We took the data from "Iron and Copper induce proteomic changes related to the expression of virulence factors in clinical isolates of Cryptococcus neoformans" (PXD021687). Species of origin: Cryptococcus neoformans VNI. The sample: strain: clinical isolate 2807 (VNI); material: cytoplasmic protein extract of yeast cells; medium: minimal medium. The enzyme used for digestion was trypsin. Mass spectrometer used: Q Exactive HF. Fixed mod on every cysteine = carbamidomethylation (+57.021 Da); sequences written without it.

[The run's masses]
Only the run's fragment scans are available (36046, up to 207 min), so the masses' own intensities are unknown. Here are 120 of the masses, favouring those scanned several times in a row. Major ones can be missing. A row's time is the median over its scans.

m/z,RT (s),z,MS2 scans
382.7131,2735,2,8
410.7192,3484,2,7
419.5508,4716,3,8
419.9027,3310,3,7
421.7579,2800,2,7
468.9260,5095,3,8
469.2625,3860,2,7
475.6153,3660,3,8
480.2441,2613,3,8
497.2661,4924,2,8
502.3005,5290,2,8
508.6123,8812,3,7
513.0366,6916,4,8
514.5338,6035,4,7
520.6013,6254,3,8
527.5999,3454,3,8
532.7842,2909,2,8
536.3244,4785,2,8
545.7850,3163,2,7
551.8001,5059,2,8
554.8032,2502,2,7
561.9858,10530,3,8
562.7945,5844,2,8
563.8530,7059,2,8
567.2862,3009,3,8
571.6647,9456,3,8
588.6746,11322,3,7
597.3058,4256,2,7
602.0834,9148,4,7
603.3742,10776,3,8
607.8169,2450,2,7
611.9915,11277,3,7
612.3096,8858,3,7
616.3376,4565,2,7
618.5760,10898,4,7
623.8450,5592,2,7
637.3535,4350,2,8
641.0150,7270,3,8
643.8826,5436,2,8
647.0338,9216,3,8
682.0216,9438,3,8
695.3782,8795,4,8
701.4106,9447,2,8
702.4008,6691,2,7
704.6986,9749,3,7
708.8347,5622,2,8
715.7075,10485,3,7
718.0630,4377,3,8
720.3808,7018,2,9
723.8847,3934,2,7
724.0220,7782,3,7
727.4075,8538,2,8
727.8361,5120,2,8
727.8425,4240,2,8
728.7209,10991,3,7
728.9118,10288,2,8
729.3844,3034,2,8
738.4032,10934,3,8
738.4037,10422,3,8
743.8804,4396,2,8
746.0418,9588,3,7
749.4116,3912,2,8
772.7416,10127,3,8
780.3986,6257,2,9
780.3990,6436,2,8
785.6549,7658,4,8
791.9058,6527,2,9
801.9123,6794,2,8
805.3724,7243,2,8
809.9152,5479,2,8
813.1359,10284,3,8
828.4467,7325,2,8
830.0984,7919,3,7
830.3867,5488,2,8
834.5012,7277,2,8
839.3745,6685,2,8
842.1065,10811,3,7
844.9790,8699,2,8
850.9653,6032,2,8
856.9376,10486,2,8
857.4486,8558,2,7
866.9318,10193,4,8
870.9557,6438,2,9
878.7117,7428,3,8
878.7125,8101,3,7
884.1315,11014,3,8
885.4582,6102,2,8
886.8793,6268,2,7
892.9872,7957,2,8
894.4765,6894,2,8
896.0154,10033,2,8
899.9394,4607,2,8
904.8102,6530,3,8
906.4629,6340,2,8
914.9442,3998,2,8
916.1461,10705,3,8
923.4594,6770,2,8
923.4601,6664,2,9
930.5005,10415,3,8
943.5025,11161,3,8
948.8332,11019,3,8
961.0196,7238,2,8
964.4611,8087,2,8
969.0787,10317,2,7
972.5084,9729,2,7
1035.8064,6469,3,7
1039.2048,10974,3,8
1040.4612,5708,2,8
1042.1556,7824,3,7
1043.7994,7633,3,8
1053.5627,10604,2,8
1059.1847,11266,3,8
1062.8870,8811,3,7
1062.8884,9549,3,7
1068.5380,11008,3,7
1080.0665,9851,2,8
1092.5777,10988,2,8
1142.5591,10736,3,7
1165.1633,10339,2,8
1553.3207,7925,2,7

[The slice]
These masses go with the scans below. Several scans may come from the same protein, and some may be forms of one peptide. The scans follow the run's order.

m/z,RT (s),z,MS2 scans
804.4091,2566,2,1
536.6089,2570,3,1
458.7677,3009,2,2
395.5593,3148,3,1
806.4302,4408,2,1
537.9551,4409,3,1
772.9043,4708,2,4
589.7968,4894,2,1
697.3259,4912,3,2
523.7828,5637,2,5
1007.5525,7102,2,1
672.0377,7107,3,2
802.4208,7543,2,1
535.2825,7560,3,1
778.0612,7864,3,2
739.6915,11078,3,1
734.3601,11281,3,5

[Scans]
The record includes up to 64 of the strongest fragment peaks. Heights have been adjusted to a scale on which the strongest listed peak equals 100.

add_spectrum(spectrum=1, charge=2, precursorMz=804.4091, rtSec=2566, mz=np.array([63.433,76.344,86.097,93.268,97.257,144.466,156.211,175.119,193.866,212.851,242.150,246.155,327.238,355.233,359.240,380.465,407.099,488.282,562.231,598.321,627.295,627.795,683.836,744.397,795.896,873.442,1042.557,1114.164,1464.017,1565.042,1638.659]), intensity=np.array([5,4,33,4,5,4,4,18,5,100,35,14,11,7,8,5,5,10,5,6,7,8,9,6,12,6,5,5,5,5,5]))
Marked peaks: 175.119 y1 | 246.155 y2 | 359.240 y3 | 488.282 y4 | 744.397 y6 | 873.442 y7 | 627.295 y10++ | 683.836 y11++ | 242.150 b3 | 355.233 b4 | 598.321 b6 | 327.238 a4 | 795.896 prec-NH3++ | 86.097 imm. L/I | 627.795 y10++ isotope
Plausible peptides:
  AGILNEHEQQEIAR, 99%
From: Argininosuccinate lyase (CNAG_02825, J9VHI3)

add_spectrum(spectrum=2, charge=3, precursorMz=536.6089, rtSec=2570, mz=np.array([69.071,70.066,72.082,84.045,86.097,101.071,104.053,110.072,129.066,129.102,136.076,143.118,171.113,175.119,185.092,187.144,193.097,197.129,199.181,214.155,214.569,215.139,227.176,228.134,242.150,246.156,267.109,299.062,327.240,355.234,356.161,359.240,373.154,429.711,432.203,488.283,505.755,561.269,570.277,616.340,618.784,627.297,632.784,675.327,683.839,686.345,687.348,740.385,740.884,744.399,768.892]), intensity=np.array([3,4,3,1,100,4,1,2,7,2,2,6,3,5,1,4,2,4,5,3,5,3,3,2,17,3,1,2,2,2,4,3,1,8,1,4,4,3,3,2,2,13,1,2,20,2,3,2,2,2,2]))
The same neutral mass as scan 1, in a different charge state and at about the same time. The peaks in common include scan 1's b4, y1, y2, y3, y4, y6, y10++ and y11++.
Marked peaks: 175.119 y1 | 246.156 y2 | 359.240 y3 | 488.283 y4 | 616.340 y5 | 744.399 y6 | 505.755 y8++ | 570.277 y9++ | 627.297 y10++ | 683.839 y11++ | 740.385 y12++ | 768.892 y13++ | 129.066 b2 | 242.150 b3 | 355.234 b4 | 561.269 y9-H2O++ | 618.784 y10-NH3++ | 675.327 y11-NH3++ | 101.071 a2 | 214.155 a3 | 327.240 a4 | 143.118 internal GI-CO | 171.113 internal GI | 199.181 internal IL-CO | 227.176 internal IL | 228.134 internal LN | 267.109 internal EH | 84.045 imm. E-H2O | 86.097 imm. L/I | 110.072 imm. H | 740.884 y12++ isotope
Plausible peptides:
  AGILNEHEQQEIAR, 99%
From: Argininosuccinate lyase (CNAG_02825, J9VHI3)

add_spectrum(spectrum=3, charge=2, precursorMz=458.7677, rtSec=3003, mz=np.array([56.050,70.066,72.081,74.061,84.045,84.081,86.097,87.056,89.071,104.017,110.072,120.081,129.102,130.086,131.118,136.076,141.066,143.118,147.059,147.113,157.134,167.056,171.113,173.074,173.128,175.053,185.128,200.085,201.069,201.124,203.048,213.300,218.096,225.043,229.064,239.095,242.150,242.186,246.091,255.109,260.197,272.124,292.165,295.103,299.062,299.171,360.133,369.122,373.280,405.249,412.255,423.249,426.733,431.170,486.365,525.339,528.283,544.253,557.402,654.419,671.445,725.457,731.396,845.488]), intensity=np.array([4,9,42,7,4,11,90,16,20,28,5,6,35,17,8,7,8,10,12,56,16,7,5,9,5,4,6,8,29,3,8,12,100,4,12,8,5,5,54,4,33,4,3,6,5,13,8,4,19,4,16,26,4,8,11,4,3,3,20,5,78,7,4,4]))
Marked peaks: 147.113 y1 | 260.197 y2 | 373.280 y3 | 486.365 y4 | 845.488 y7 | 423.249 y7++ | 431.170 b4 | 544.253 b5 | 129.102 y1-H2O | 130.086 y1-NH3 | 242.186 y2-H2O | 360.133 internal ACQ | 84.045 imm. Q-NH3 | 84.081 imm. K-NH3 | 86.097 imm. L/I
Plausible peptides:
  AACQLILK, 98%
From: TPR repeat-containing protein (CNAG_05619, J9W204)

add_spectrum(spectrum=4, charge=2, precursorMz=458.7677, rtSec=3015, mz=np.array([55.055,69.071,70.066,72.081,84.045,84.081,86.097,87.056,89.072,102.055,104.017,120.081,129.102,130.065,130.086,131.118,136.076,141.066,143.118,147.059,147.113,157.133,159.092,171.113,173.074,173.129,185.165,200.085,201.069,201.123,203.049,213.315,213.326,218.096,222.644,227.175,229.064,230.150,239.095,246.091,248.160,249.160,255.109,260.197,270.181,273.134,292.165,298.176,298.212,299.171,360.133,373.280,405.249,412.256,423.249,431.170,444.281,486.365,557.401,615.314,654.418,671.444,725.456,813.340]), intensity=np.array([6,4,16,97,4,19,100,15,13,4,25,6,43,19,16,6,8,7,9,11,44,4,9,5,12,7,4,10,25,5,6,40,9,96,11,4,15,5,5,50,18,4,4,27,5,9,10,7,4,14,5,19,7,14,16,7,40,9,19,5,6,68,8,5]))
The same precursor as scan 3 and at about the same time. The peaks in common include scan 3's b4, y1, y2, y3, y4 and y7++.
Marked peaks: 147.113 y1 | 260.197 y2 | 373.280 y3 | 486.365 y4 | 423.249 y7++ | 431.170 b4 | 129.102 y1-H2O | 130.086 y1-NH3 | 360.133 internal ACQ | 84.045 imm. Q-NH3 | 84.081 imm. K-NH3 | 86.097 imm. L/I
Plausible peptides:
  AACQLILK, 95%
From: TPR repeat-containing protein (CNAG_05619, J9W204)

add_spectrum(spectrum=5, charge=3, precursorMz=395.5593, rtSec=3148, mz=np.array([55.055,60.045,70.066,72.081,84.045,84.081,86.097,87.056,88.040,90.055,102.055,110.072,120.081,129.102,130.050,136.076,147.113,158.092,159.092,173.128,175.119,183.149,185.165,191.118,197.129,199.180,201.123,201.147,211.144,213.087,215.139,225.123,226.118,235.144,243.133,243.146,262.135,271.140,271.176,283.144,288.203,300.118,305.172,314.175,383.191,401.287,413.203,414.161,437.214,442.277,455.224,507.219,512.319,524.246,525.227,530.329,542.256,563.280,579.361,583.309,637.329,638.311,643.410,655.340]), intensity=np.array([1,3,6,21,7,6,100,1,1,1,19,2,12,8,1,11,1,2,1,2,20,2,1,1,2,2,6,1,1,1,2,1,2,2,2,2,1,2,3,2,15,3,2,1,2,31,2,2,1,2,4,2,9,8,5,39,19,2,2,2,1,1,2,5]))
Marked peaks: 175.119 y1 | 288.203 y2 | 401.287 y3 | 201.147 y3++ | 530.329 y4 | 643.410 y5 | 243.146 b2 | 455.224 b4 | 542.256 b5 | 655.340 b6 | 158.092 y1-NH3 | 271.176 y2-NH3 | 512.319 y4-H2O | 226.118 b2-NH3 | 437.214 b4-H2O | 524.246 b5-H2O | 525.227 b5-NH3 | 637.329 b6-H2O | 638.311 b6-NH3 | 173.128 internal SL-CO | 201.123 internal SL | 213.087 internal PD | 215.139 internal LE-CO | 225.123 internal LE-H2O | 243.133 internal LE | 300.118 internal PDS | 413.203 internal PDSL | 414.161 internal NPDS | 60.045 imm. S | 70.066 imm. P | 84.045 imm. E-H2O | 84.081 imm. K-NH3 | 86.097 imm. L/I | 87.056 imm. N | 88.040 imm. D | 102.055 imm. E
Plausible peptides:
  KNPDSLELLR, 99%
From: Argininosuccinate lyase (CNAG_02825, J9VHI3)

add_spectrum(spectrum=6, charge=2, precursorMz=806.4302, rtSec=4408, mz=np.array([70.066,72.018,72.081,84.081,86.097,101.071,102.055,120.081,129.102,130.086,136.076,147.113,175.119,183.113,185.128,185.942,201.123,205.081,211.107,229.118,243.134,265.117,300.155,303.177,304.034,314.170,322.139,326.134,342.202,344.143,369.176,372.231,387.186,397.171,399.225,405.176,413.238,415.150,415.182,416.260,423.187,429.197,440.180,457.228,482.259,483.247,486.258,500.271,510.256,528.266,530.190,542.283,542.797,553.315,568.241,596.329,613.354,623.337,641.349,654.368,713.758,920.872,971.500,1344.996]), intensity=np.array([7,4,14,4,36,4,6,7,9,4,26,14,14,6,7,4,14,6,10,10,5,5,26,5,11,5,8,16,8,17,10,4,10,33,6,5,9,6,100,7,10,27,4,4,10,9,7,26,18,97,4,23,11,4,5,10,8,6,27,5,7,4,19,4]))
Marked peaks: 175.119 y1 | 303.177 y2 | 416.260 y3 | 553.315 y4 | 654.368 y5 | 971.500 y8 | 486.258 y8++ | 542.797 y9++ | 229.118 b2 | 344.143 b3 | 415.182 b4 | 528.266 b5 | 641.349 b6 | 211.107 b2-H2O | 326.134 b3-H2O | 397.171 b4-H2O | 510.256 b5-H2O | 623.337 b6-H2O | 102.055 a1 | 201.123 a2 | 387.186 a4 | 500.271 a5 | 613.354 a6 | 185.128 internal AI | 265.117 internal YT | 300.155 internal DAI | 322.139 internal GYT | 399.225 internal VDAI | 413.238 internal DAIL | 70.066 imm. P | 72.081 imm. V | 86.097 imm. L/I | 101.071 imm. Q | 136.076 imm. Y
Plausible peptides:
  EVDAILPGYTHLQR, 99%
From: Argininosuccinate lyase (CNAG_02825, J9VHI3)

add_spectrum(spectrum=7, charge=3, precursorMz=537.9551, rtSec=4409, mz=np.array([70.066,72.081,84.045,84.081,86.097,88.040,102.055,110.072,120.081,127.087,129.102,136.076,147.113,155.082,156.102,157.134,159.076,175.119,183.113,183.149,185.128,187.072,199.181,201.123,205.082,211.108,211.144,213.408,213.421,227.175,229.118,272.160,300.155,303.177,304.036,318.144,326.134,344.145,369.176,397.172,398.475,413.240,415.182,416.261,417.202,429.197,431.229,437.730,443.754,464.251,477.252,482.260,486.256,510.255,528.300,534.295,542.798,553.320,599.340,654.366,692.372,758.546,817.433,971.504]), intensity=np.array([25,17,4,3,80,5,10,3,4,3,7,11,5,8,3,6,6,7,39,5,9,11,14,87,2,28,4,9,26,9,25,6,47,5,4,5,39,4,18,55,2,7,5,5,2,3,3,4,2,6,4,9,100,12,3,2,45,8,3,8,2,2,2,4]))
The same neutral mass as scan 6, in a different charge state and at about the same time. The peaks in common include that scan's y1, y2, y3, y4, y5, y8, y8++ and y9++.
Marked peaks: 175.119 y1 | 303.177 y2 | 416.261 y3 | 553.320 y4 | 654.366 y5 | 817.433 y6 | 437.730 y7++ | 971.504 y8 | 486.256 y8++ | 542.798 y9++ | 599.340 y10++ | 692.372 y12++ | 229.118 b2 | 344.145 b3 | 415.182 b4 | 477.252 y8-H2O++ | 211.108 b2-H2O | 326.134 b3-H2O | 397.172 b4-H2O | 510.255 b5-H2O | 102.055 a1 | 201.123 a2 | 127.087 internal PG-CO | 155.082 internal PG | 157.134 internal AI-CO | 159.076 internal DA-CO | 183.149 internal LP-CO | 185.128 internal AI | 187.072 internal DA | 199.181 internal IL-CO | 211.144 internal LP | 227.175 internal IL | 300.155 internal DAI | 318.144 internal PGY | 413.240 internal DAIL | 431.229 internal LPGY | 70.066 imm. P | 72.081 imm. V | 84.045 imm. E-H2O | 86.097 imm. L/I | 88.040 imm. D | 110.072 imm. H | 136.076 imm. Y
Plausible peptides:
  EVDAILPGYTHLQR, 99%
From: Argininosuccinate lyase (CNAG_02825, J9VHI3)

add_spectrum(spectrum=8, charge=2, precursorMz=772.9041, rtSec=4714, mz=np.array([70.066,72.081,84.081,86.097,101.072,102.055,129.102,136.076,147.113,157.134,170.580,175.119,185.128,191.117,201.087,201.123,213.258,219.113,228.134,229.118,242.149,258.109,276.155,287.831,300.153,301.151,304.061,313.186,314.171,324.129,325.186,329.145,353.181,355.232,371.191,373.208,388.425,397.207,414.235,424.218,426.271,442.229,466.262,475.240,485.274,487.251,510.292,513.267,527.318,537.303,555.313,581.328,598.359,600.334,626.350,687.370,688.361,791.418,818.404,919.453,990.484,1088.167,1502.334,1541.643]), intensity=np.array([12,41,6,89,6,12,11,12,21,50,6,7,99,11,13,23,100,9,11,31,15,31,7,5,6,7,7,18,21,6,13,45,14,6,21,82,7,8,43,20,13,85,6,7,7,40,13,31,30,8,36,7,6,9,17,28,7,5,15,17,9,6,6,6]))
Marked peaks: 147.113 y1 | 276.155 y2 | 373.208 y3 | 487.251 y4 | 600.334 y5 | 687.370 y6 | 818.404 y7 | 919.453 y8 | 990.484 y9 | 185.128 b2 | 314.171 b3 | 371.191 b4 | 442.229 b5 | 555.313 b6 | 626.350 b7 | 129.102 y1-H2O | 353.181 b4-H2O | 424.218 b5-H2O | 537.303 b6-H2O | 157.134 a2 | 414.235 a5 | 527.318 a6 | 598.359 a7 | 201.087 internal AE | 201.123 internal SI | 228.134 internal IN | 242.149 internal GAL | 258.109 internal AEG | 313.186 internal GALA | 325.186 internal INP | 329.145 internal AEGA | 70.066 imm. P | 84.081 imm. K-NH3 | 86.097 imm. L/I | 102.055 imm. E
Plausible peptides:
  IAEGALATMSINPEK, 99%
From: Argininosuccinate lyase (CNAG_02825, J9VHI3)

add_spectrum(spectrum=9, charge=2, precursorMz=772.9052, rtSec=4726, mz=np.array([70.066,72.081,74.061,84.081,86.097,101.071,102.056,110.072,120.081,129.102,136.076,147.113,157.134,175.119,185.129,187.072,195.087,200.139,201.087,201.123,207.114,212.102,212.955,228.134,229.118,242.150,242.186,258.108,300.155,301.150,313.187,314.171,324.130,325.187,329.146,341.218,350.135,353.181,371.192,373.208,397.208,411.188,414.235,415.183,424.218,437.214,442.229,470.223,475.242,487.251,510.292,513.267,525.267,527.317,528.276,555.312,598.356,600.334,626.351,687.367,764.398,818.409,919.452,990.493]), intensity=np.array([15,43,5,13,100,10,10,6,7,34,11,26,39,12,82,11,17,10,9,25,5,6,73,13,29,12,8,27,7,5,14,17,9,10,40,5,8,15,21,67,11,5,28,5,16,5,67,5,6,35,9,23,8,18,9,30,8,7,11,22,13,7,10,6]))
Same precursor as scan 8 and at about the same time. Shared peaks include that scan's y1, y3, y4, y5, y6, y7, y8 and y9.
Marked peaks: 147.113 y1 | 373.208 y3 | 487.251 y4 | 600.334 y5 | 687.367 y6 | 818.409 y7 | 919.452 y8 | 990.493 y9 | 185.129 b2 | 314.171 b3 | 371.192 b4 | 442.229 b5 | 555.312 b6 | 626.351 b7 | 129.102 y1-H2O | 470.223 y4-NH3 | 353.181 b4-H2O | 424.218 b5-H2O | 157.134 a2 | 414.235 a5 | 527.317 a6 | 598.356 a7 | 187.072 internal EG | 200.139 internal IN-CO | 201.087 internal AE | 201.123 internal SI | 212.102 internal NP | 228.134 internal IN | 242.150 internal GAL | 258.108 internal AEG | 313.187 internal GALA | 325.187 internal INP | 329.146 internal AEGA | 70.066 imm. P | 74.061 imm. T | 84.081 imm. K-NH3 | 86.097 imm. L/I | 102.056 imm. E
Plausible peptides:
  IAEGALATMSINPEK, 99%
From: Argininosuccinate lyase (CNAG_02825, J9VHI3)

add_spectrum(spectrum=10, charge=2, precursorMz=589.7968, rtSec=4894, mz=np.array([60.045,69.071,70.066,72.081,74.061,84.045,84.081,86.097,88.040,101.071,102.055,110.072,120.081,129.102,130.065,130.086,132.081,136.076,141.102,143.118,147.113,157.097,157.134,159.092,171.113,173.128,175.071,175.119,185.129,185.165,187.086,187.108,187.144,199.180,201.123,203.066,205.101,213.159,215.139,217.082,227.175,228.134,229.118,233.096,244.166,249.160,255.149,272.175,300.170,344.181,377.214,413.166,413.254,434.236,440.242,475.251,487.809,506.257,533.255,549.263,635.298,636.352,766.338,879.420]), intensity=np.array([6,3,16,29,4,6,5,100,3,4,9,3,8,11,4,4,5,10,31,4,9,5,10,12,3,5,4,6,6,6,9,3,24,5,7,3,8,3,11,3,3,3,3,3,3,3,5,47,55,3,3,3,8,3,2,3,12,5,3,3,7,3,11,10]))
Marked peaks: 175.119 y1 | 377.214 y3 | 506.257 y4 | 635.298 y5 | 766.338 y6 | 879.420 y7 | 533.255 y8++ | 300.170 b2 | 413.254 b3 | 272.175 a2 | 74.061 imm. T | 84.045 imm. E-H2O | 86.097 imm. L/I | 102.055 imm. E | 159.092 imm. W
Plausible peptides:
  IWLMEETTR, 99%
From: Argininosuccinate lyase (CNAG_02825, J9VHI3)

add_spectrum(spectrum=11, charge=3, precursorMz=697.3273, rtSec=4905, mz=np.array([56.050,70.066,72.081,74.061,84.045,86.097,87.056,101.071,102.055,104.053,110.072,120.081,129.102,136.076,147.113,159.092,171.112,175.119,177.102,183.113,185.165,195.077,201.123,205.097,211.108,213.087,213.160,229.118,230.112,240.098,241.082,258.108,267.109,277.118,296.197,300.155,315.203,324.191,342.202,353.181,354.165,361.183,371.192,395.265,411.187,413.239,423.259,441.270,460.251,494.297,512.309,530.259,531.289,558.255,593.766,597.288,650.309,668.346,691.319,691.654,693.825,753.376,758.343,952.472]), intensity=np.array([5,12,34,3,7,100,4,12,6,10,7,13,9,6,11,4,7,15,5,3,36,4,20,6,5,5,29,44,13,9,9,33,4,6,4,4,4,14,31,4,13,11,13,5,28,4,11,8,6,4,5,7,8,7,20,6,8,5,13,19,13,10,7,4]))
Marked peaks: 175.119 y1 | 361.183 y3 | 460.251 y4 | 531.289 y5 | 668.346 y6 | 593.766 y11++ | 650.309 y12++ | 693.825 y13++ | 758.343 y14++ | 258.108 b2 | 371.192 b3 | 240.098 b2-H2O | 241.082 b2-NH3 | 353.181 b3-H2O | 354.165 b3-NH3 | 411.187 b4-NH3 | 558.255 b5-NH3 | 101.071 a1 | 230.112 a2 | 691.319 prec-H2O+++ | 691.654 prec-NH3+++ | 171.112 internal LG | 177.102 internal GF-CO | 183.113 internal SI-H2O | 201.123 internal SI | 205.097 internal GF | 277.118 internal FE | 300.155 internal ELG | 72.081 imm. V | 84.045 imm. E-H2O | 86.097 imm. L/I | 87.056 imm. N | 102.055 imm. E | 104.053 imm. M | 110.072 imm. H | 120.081 imm. F
Plausible peptides:
  QELGFESIGENSMHAVADR, 99%
From: Argininosuccinate lyase (CNAG_02825, J9VHI3)
Probably co-isolated: EVIVAQGVYESAK, 2+, precursor 696.87. Ions: 147.113 y1 | 229.118 b2 | 342.202 b3 | 441.270 b4 | 512.309 b5 | 597.288 y5 | 753.376 y7 | 952.472 y9

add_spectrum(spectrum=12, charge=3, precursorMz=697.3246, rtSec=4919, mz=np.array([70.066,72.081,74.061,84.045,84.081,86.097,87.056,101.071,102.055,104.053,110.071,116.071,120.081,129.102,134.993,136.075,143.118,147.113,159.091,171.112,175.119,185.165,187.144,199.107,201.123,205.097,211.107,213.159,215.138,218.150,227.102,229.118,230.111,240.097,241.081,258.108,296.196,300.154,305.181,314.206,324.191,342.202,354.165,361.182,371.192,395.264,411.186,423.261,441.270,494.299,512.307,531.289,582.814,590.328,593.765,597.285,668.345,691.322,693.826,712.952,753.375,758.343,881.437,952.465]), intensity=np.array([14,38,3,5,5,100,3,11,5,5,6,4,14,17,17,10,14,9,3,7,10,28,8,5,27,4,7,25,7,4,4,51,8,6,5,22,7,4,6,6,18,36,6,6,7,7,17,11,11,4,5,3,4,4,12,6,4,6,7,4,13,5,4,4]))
Same precursor as scan 11 and at about the same time. Shared peaks include that scan's b3, y1, y3, y5, y6, y11++, y13++ and y14++.
Marked peaks: 175.119 y1 | 361.182 y3 | 531.289 y5 | 668.345 y6 | 593.765 y11++ | 693.826 y13++ | 758.343 y14++ | 258.108 b2 | 371.192 b3 | 240.097 b2-H2O | 241.081 b2-NH3 | 354.165 b3-NH3 | 411.186 b4-NH3 | 101.071 a1 | 230.111 a2 | 691.322 prec-H2O+++ | 143.118 internal LG-CO | 171.112 internal LG | 201.123 internal SI | 205.097 internal GF | 300.154 internal ELG | 72.081 imm. V | 84.045 imm. E-H2O | 86.097 imm. L/I | 87.056 imm. N | 102.055 imm. E | 104.053 imm. M | 110.071 imm. H | 120.081 imm. F
Plausible peptides:
  QELGFESIGENSMHAVADR, 99%
From: Argininosuccinate lyase (CNAG_02825, J9VHI3)
Probably co-isolated: EVIVAQGVYESAK, 2+, precursor 696.87. Ions: 147.113 y1 | 218.150 y2 | 229.118 b2 | 305.181 y3 | 342.202 b3 | 441.270 b4 | 512.307 b5 | 597.285 y5 | 753.375 y7 | 881.437 y8 | 952.465 y9

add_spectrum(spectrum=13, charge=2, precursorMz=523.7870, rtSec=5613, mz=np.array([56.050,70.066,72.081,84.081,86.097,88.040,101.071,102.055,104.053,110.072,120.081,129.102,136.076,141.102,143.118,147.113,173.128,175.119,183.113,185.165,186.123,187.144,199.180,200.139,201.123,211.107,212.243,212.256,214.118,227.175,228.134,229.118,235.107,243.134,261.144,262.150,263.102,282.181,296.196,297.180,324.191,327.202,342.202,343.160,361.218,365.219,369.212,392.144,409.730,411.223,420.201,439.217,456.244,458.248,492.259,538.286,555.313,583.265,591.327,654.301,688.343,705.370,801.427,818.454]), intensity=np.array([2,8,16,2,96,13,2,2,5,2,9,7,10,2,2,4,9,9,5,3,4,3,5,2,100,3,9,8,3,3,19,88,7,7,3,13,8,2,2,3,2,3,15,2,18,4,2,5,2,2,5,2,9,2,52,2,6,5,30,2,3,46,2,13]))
Marked peaks: 175.119 y1 | 262.150 y2 | 361.218 y3 | 492.259 y4 | 591.327 y5 | 705.370 y6 | 818.454 y7 | 409.730 y7++ | 229.118 b2 | 342.202 b3 | 456.244 b4 | 555.313 b5 | 688.343 y6-NH3 | 801.427 y7-NH3 | 211.107 b2-H2O | 324.191 b3-H2O | 439.217 b4-NH3 | 538.286 b5-NH3 | 88.040 a1 | 201.123 a2 | 186.123 internal NV-CO | 199.180 internal LL-CO | 200.139 internal LN-CO | 214.118 internal NV | 227.175 internal LL | 228.134 internal LN | 327.202 internal LNV | 72.081 imm. V | 86.097 imm. L/I | 104.053 imm. M
Plausible peptides:
  DLLNVMVSR, 99%
From: Argininosuccinate lyase (CNAG_02825, J9VHI3)

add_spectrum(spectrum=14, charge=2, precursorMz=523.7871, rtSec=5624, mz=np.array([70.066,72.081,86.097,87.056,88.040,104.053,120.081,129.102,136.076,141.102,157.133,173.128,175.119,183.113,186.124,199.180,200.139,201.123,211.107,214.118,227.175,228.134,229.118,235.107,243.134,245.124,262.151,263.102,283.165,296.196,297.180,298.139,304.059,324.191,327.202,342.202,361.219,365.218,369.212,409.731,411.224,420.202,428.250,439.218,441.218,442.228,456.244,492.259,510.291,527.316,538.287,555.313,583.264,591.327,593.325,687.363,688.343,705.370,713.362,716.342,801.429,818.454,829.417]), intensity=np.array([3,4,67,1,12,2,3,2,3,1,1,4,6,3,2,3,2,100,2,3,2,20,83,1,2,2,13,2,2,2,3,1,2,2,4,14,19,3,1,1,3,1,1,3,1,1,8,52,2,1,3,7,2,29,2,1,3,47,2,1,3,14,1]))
The same precursor as scan 13 and at about the same time. Shared peaks include scan 13's y1, y2, y3, y4, y5, y6, y7 and y7++.
Marked peaks: 175.119 y1 | 262.151 y2 | 361.219 y3 | 492.259 y4 | 591.327 y5 | 705.370 y6 | 818.454 y7 | 409.731 y7++ | 229.118 b2 | 342.202 b3 | 456.244 b4 | 555.313 b5 | 245.124 y2-NH3 | 687.363 y6-H2O | 688.343 y6-NH3 | 801.429 y7-NH3 | 211.107 b2-H2O | 324.191 b3-H2O | 439.218 b4-NH3 | 538.287 b5-NH3 | 88.040 a1 | 201.123 a2 | 428.250 a4 | 527.316 a5 | 186.124 internal NV-CO | 199.180 internal LL-CO | 200.139 internal LN-CO | 214.118 internal NV | 227.175 internal LL | 228.134 internal LN | 327.202 internal LNV | 72.081 imm. V | 86.097 imm. L/I | 87.056 imm. N | 104.053 imm. M
Plausible peptides:
  DLLNVMVSR, 99%
From: Argininosuccinate lyase (CNAG_02825, J9VHI3)

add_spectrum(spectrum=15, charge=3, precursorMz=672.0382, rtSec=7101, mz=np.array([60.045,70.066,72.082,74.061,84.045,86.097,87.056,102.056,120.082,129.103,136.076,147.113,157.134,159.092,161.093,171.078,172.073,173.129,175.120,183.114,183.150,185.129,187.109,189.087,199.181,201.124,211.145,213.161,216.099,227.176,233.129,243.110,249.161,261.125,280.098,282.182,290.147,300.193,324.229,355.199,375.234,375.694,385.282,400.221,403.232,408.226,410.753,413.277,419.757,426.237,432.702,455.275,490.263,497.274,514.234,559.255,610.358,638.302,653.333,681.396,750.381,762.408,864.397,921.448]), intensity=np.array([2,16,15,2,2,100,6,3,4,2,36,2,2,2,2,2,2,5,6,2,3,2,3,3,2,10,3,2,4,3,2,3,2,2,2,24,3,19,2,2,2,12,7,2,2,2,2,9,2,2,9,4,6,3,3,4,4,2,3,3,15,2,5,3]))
Marked peaks: 175.120 y1 | 290.147 y2 | 403.232 y3 | 490.263 y4 | 653.333 y5 | 750.381 y6 | 375.694 y6++ | 921.448 y8 | 201.124 b2 | 300.193 b3 | 413.277 b4 | 183.114 b2-H2O | 282.182 b3-H2O | 173.129 a2 | 385.282 a4 | 157.134 internal AL-CO | 172.073 internal GN | 183.150 internal LP-CO | 185.129 internal AL | 187.109 internal SV | 211.145 internal LP | 213.161 internal VL | 216.099 internal GSA | 233.129 internal PY-CO | 243.110 internal AGN | 261.125 internal PY | 324.229 internal LPL | 355.199 internal PLGS | 426.237 internal PLGSA | 497.274 internal PLGSAA | 60.045 imm. S | 70.066 imm. P | 72.082 imm. V | 86.097 imm. L/I | 87.056 imm. N | 136.076 imm. Y
Plausible peptides:
  ISVLPLGSAALAGNPYSLDR, 99%
From: Argininosuccinate lyase (CNAG_02825, J9VHI3)

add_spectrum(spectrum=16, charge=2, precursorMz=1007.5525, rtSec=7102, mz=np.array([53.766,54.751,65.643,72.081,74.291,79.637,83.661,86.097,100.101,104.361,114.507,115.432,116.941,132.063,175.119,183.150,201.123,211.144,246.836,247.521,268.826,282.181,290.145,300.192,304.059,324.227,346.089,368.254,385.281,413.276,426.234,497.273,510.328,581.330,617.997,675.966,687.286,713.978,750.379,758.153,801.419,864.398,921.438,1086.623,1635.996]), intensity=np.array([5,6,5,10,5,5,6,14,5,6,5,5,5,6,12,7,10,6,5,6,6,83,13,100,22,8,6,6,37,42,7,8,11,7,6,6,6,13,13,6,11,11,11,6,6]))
The same neutral mass as scan 15, in a different charge state and at about the same time. Recurring here: that scan's b2, b3, b4, y1, y2, y6 and y8.
Marked peaks: 175.119 y1 | 290.145 y2 | 750.379 y6 | 921.438 y8 | 801.419 y16++ | 201.123 b2 | 300.192 b3 | 413.276 b4 | 510.328 b5 | 282.181 b3-H2O | 385.281 a4 | 183.150 internal LP-CO | 211.144 internal LP | 324.227 internal LPL | 426.234 internal PLGSA | 497.273 internal PLGSAA | 72.081 imm. V | 86.097 imm. L/I
Plausible peptides:
  ISVLPLGSAALAGNPYSLDR, 90%
From: Argininosuccinate lyase (CNAG_02825, J9VHI3)

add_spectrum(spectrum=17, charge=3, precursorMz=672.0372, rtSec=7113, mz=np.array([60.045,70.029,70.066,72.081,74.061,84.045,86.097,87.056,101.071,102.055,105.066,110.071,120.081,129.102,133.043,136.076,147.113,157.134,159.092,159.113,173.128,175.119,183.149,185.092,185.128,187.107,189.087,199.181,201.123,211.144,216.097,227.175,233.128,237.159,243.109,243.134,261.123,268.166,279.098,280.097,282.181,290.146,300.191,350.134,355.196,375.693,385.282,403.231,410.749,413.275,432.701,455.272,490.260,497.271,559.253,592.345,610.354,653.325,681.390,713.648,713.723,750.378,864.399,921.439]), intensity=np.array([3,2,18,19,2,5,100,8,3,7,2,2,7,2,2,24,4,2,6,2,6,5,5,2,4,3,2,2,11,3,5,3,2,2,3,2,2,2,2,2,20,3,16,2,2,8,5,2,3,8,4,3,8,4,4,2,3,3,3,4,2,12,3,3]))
Same neutral mass as scan 16, at another charge and at about the same time. Shared peaks include that scan's b2, b3, b4, y1, y2, y6 and y8.
Marked peaks: 175.119 y1 | 290.146 y2 | 403.231 y3 | 490.260 y4 | 653.325 y5 | 750.378 y6 | 375.693 y6++ | 921.439 y8 | 201.123 b2 | 300.191 b3 | 413.275 b4 | 282.181 b3-H2O | 173.128 a2 | 385.282 a4 | 157.134 internal AL-CO | 159.113 internal SV-CO | 183.149 internal LP-CO | 185.128 internal AL | 187.107 internal SV | 211.144 internal LP | 216.097 internal GSA | 233.128 internal PY-CO | 243.109 internal AGN | 261.123 internal PY | 268.166 internal PLG | 355.196 internal PLGS | 497.271 internal PLGSAA | 60.045 imm. S | 70.066 imm. P | 72.081 imm. V | 86.097 imm. L/I | 87.056 imm. N | 136.076 imm. Y
Plausible peptides:
  ISVLPLGSAALAGNPYSLDR, 99%
From: Argininosuccinate lyase (CNAG_02825, J9VHI3)

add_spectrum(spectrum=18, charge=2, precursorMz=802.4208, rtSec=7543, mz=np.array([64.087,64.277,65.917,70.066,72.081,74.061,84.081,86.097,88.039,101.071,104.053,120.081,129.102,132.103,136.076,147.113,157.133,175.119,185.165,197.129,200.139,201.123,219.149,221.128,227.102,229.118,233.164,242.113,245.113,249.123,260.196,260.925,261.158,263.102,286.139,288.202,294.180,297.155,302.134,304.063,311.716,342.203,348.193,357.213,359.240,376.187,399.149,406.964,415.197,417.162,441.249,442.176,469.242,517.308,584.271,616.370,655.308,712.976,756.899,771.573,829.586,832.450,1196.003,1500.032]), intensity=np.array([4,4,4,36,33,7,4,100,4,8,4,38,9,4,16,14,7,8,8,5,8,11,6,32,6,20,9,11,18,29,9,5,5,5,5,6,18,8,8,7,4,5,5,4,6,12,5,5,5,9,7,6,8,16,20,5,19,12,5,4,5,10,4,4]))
Marked peaks: 175.119 y1 | 288.202 y2 | 359.240 y3 | 517.308 y5 | 616.370 y6 | 832.450 y8 | 227.102 b2 | 469.242 b4-H2O | 584.271 b5-H2O | 655.308 b6-H2O | 201.123 internal TV | 233.164 internal LF-CO | 261.158 internal LF | 263.102 internal FD | 286.139 internal DAV | 376.187 internal LFD | 70.066 imm. P | 72.081 imm. V | 74.061 imm. T | 86.097 imm. L/I | 88.039 imm. D | 120.081 imm. F
Plausible peptides:
  EPLFDAVDTVSAALR, 99%
From: Argininosuccinate lyase (CNAG_02825, J9VHI3)

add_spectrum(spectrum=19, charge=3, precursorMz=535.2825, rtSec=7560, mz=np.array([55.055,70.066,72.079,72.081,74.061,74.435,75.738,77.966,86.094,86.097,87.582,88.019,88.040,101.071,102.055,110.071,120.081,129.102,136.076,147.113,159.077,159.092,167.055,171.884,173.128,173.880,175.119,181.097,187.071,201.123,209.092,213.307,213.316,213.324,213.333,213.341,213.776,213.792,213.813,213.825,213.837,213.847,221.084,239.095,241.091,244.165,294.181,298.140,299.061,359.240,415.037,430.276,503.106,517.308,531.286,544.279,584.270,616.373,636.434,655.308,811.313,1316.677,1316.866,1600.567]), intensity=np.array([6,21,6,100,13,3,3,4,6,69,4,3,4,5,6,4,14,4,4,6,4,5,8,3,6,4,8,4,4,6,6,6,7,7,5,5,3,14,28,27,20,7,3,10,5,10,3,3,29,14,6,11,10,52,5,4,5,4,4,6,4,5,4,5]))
The same neutral mass as scan 18, at another charge and at about the same time. The peaks in common include scan 18's y1, y3, y5 and y6.
Marked peaks: 175.119 y1 | 359.240 y3 | 430.276 y4 | 517.308 y5 | 616.373 y6 | 209.092 b2-H2O | 584.270 b5-H2O | 655.308 b6-H2O | 102.055 a1 | 159.077 internal SA | 173.128 internal TV-CO | 187.071 internal DA | 201.123 internal TV | 544.279 internal PLFDA | 70.066 imm. P | 72.081 imm. V | 74.061 imm. T | 86.097 imm. L/I | 88.040 imm. D | 120.081 imm. F
Plausible peptides:
  EPLFDAVDTVSAALR, 90%
From: Argininosuccinate lyase (CNAG_02825, J9VHI3)

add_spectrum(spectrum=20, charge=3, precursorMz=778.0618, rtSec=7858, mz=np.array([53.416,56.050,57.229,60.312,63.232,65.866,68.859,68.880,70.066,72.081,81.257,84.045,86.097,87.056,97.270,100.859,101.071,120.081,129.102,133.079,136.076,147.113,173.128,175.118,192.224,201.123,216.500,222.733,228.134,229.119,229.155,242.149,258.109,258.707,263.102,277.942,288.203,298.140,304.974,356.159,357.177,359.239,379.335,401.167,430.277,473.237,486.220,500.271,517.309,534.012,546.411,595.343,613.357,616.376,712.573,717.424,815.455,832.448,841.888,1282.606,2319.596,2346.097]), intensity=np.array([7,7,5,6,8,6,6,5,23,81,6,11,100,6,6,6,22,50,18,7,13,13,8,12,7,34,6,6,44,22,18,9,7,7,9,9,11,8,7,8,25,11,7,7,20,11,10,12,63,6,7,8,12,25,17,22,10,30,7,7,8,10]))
Relative to scan 18, the neutral mass is about 728.34 Da heavier. Shared peaks include scan 18's y1, y2, y3, y5, y6 and y8.
Marked peaks: 175.118 y1 | 288.203 y2 | 359.239 y3 | 430.277 y4 | 517.309 y5 | 616.376 y6 | 717.424 y7 | 832.448 y8 | 229.119 b2 | 357.177 b3 | 486.220 b4 | 201.123 a2 | 242.149 internal LQ | 258.109 internal QE | 263.102 internal FD | 401.167 internal DAVD | 473.237 internal PLFD | 70.066 imm. P | 72.081 imm. V | 84.045 imm. E-H2O | 86.097 imm. L/I | 101.071 imm. Q | 120.081 imm. F
Plausible peptides:
  DLQEDKEPLFDAVDTVSAALR, 99%
From: Argininosuccinate lyase (CNAG_02825, J9VHI3)

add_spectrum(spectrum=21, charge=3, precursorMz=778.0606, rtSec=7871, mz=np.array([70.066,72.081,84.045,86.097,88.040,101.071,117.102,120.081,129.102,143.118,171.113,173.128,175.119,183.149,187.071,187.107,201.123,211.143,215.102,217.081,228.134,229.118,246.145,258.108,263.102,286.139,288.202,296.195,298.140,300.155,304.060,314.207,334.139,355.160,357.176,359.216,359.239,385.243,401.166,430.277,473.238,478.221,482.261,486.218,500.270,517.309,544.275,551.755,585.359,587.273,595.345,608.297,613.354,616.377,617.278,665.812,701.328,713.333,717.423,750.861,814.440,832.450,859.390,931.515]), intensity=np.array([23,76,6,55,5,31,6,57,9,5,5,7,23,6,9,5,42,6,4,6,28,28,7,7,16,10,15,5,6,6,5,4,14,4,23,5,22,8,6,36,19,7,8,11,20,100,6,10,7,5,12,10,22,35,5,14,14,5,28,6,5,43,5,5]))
Same precursor as scan 20 and at about the same time. Shared peaks include scan 20's y1, y2, y3, y4, y5, y6, y7 and y8.
Marked peaks: 175.119 y1 | 288.202 y2 | 359.239 y3 | 430.277 y4 | 517.309 y5 | 616.377 y6 | 717.423 y7 | 359.216 y7++ | 832.450 y8 | 931.515 y9 | 229.118 b2 | 357.176 b3 | 486.218 b4 | 478.221 b8++ | 608.297 b10++ | 665.812 b11++ | 701.328 b12++ | 750.861 b13++ | 814.440 y8-H2O | 88.040 a1 | 201.123 a2 | 143.118 internal AV-CO | 171.113 internal AV | 183.149 internal PL-CO | 187.071 internal DA | 187.107 internal VS | 211.143 internal PL | 215.102 internal VD | 217.081 internal DT | 258.108 internal QE | 263.102 internal FD | 286.139 internal DAV | 334.139 internal FDA | 401.166 internal DAVD | 473.238 internal PLFD | 544.275 internal PLFDA | 70.066 imm. P | 72.081 imm. V | 84.045 imm. E-H2O | 86.097 imm. L/I | 101.071 imm. Q | 120.081 imm. F
Plausible peptides:
  DLQEDKEPLFDAVDTVSAALR, 99%
From: Argininosuccinate lyase (CNAG_02825, J9VHI3)

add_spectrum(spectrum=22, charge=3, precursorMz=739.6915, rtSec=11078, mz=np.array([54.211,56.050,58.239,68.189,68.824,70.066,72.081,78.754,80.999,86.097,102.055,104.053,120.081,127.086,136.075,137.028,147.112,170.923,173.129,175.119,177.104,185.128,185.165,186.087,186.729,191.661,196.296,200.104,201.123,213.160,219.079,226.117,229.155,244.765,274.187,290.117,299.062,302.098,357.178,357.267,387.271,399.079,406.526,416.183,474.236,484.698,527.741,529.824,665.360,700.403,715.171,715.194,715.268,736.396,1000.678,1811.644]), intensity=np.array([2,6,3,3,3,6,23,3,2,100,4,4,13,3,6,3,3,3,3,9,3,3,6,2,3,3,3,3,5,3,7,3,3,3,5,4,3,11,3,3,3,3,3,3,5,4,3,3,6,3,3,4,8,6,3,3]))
Marked peaks: 175.119 y1 | 274.187 y2 | 387.271 y3 | 665.360 y5 | 736.396 y6 | 219.079 b2 | 290.117 b3 | 474.236 b5 | 226.117 b3-CH4SO | 185.128 internal AL | 185.165 internal LV-CO | 213.160 internal LV | 72.081 imm. V | 86.097 imm. L/I | 104.053 imm. M | 136.075 imm. Y
Plausible peptides:
  M[Oxidation]AAALTMDM[Oxidation]LATDIADYLVR, 65%
  M[Oxidation]AAALTM[Oxidation]DMLATDIADYLVR, 25%
The peaks do not settle the modification site.
From: Argininosuccinate lyase (CNAG_02825, J9VHI3)

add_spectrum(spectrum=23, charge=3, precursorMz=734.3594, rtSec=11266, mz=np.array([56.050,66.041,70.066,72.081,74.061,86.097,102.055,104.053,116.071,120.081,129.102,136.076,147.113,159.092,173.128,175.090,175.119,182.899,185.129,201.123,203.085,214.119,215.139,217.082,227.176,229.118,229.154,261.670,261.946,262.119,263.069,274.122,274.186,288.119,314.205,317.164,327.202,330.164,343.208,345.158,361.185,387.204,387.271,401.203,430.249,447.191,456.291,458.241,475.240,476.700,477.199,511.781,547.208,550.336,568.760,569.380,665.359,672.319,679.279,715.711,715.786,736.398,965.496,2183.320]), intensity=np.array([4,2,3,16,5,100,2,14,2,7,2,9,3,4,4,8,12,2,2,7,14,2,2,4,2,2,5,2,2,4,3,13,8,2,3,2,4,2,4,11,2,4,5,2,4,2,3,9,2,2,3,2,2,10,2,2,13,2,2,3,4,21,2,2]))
Marked peaks: 175.119 y1 | 274.186 y2 | 387.271 y3 | 550.336 y4 | 665.359 y5 | 736.398 y6 | 203.085 b2 | 274.122 b3 | 345.158 b4 | 458.241 b5 | 672.319 b7-H2O | 175.090 a2 | 317.164 a4 | 430.249 a5 | 185.129 internal AL | 201.123 internal DI-CO | 214.119 internal AAA | 215.139 internal LT | 217.082 internal TD | 229.118 internal DI | 263.069 internal DM[Oxidation] | 288.119 internal ATD | 327.202 internal AAAL | 330.164 internal TDI | 401.203 internal LATD | 447.191 internal DM[Oxidation]LA | 72.081 imm. V | 74.061 imm. T | 86.097 imm. L/I | 104.053 imm. M | 136.076 imm. Y
Plausible peptides:
  MAAALTMDM[Oxidation]LATDIADYLVR, 95%
From: Argininosuccinate lyase (CNAG_02825, J9VHI3)

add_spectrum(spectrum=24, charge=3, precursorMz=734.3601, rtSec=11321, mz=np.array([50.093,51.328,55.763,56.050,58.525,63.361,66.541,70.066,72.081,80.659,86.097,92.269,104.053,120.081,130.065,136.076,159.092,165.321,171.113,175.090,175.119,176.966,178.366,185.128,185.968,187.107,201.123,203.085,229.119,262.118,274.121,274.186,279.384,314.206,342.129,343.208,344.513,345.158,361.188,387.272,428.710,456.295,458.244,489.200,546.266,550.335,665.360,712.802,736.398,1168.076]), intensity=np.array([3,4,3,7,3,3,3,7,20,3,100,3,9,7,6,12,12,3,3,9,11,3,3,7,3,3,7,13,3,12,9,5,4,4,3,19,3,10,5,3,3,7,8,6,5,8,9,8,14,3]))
The same precursor as scan 23. The peaks in common include that scan's b4, b5, y1, y2, y3, y4, y5 and y6.
Marked peaks: 175.119 y1 | 274.186 y2 | 387.272 y3 | 550.335 y4 | 665.360 y5 | 736.398 y6 | 203.085 b2 | 274.121 b3 | 345.158 b4 | 458.244 b5 | 175.090 a2 | 185.128 internal AL | 201.123 internal DI-CO | 229.119 internal DI | 72.081 imm. V | 86.097 imm. L/I | 104.053 imm. M | 136.076 imm. Y
Plausible peptides:
  MAAALTMDM[Oxidation]LATDIADYLVR, 60%
  MAAALTM[Oxidation]DMLATDIADYLVR, 40%
The peaks do not settle the modification site.
From: Argininosuccinate lyase (CNAG_02825, J9VHI3)

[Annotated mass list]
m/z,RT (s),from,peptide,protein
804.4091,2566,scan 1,AGILNEHEQQEIAR,Argininosuccinate lyase (J9VHI3)
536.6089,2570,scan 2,AGILNEHEQQEIAR,Argininosuccinate lyase (J9VHI3)
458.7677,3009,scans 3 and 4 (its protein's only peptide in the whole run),AACQLILK,TPR repeat-containing protein (J9W204) (rests on one peptide)
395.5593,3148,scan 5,KNPDSLELLR,Argininosuccinate lyase (J9VHI3)
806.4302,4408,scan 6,EVDAILPGYTHLQR,Argininosuccinate lyase (J9VHI3)
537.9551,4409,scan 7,EVDAILPGYTHLQR,Argininosuccinate lyase (J9VHI3)
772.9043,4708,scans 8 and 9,IAEGALATMSINPEK,Argininosuccinate lyase (J9VHI3)
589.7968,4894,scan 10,IWLMEETTR,Argininosuccinate lyase (J9VHI3)
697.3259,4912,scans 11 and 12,QELGFESIGENSMHAVADR,Argininosuccinate lyase (J9VHI3)
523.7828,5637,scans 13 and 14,DLLNVMVSR,Argininosuccinate lyase (J9VHI3)
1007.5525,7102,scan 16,ISVLPLGSAALAGNPYSLDR,Argininosuccinate lyase (J9VHI3)
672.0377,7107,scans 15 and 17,ISVLPLGSAALAGNPYSLDR,Argininosuccinate lyase (J9VHI3)
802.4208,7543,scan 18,EPLFDAVDTVSAALR,Argininosuccinate lyase (J9VHI3)
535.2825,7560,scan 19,EPLFDAVDTVSAALR,Argininosuccinate lyase (J9VHI3)
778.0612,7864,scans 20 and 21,DLQEDKEPLFDAVDTVSAALR,Argininosuccinate lyase (J9VHI3)
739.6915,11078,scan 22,M[Oxidation]AAALTMDM[Oxidation]LATDIADYLVR (site uncertain),Argininosuccinate lyase (J9VHI3)
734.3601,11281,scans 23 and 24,MAAALTMDM[Oxidation]LATDIADYLVR,Argininosuccinate lyase (J9VHI3)

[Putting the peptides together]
- Scans 1, 2, 5, 6, 7, 8, 9, 10, 11, 12, 13, 14, 15, 16, 17, 18, 19, 20, 21, 22, 23 and 24: 11 peptides of Argininosuccinate lyase (CNAG_02825, J9VHI3). These scans cover residues 56-69, 128-136, 143-151, 155-168, 199-218, 223-241, 293-302 and 329-384 of its 466 residues.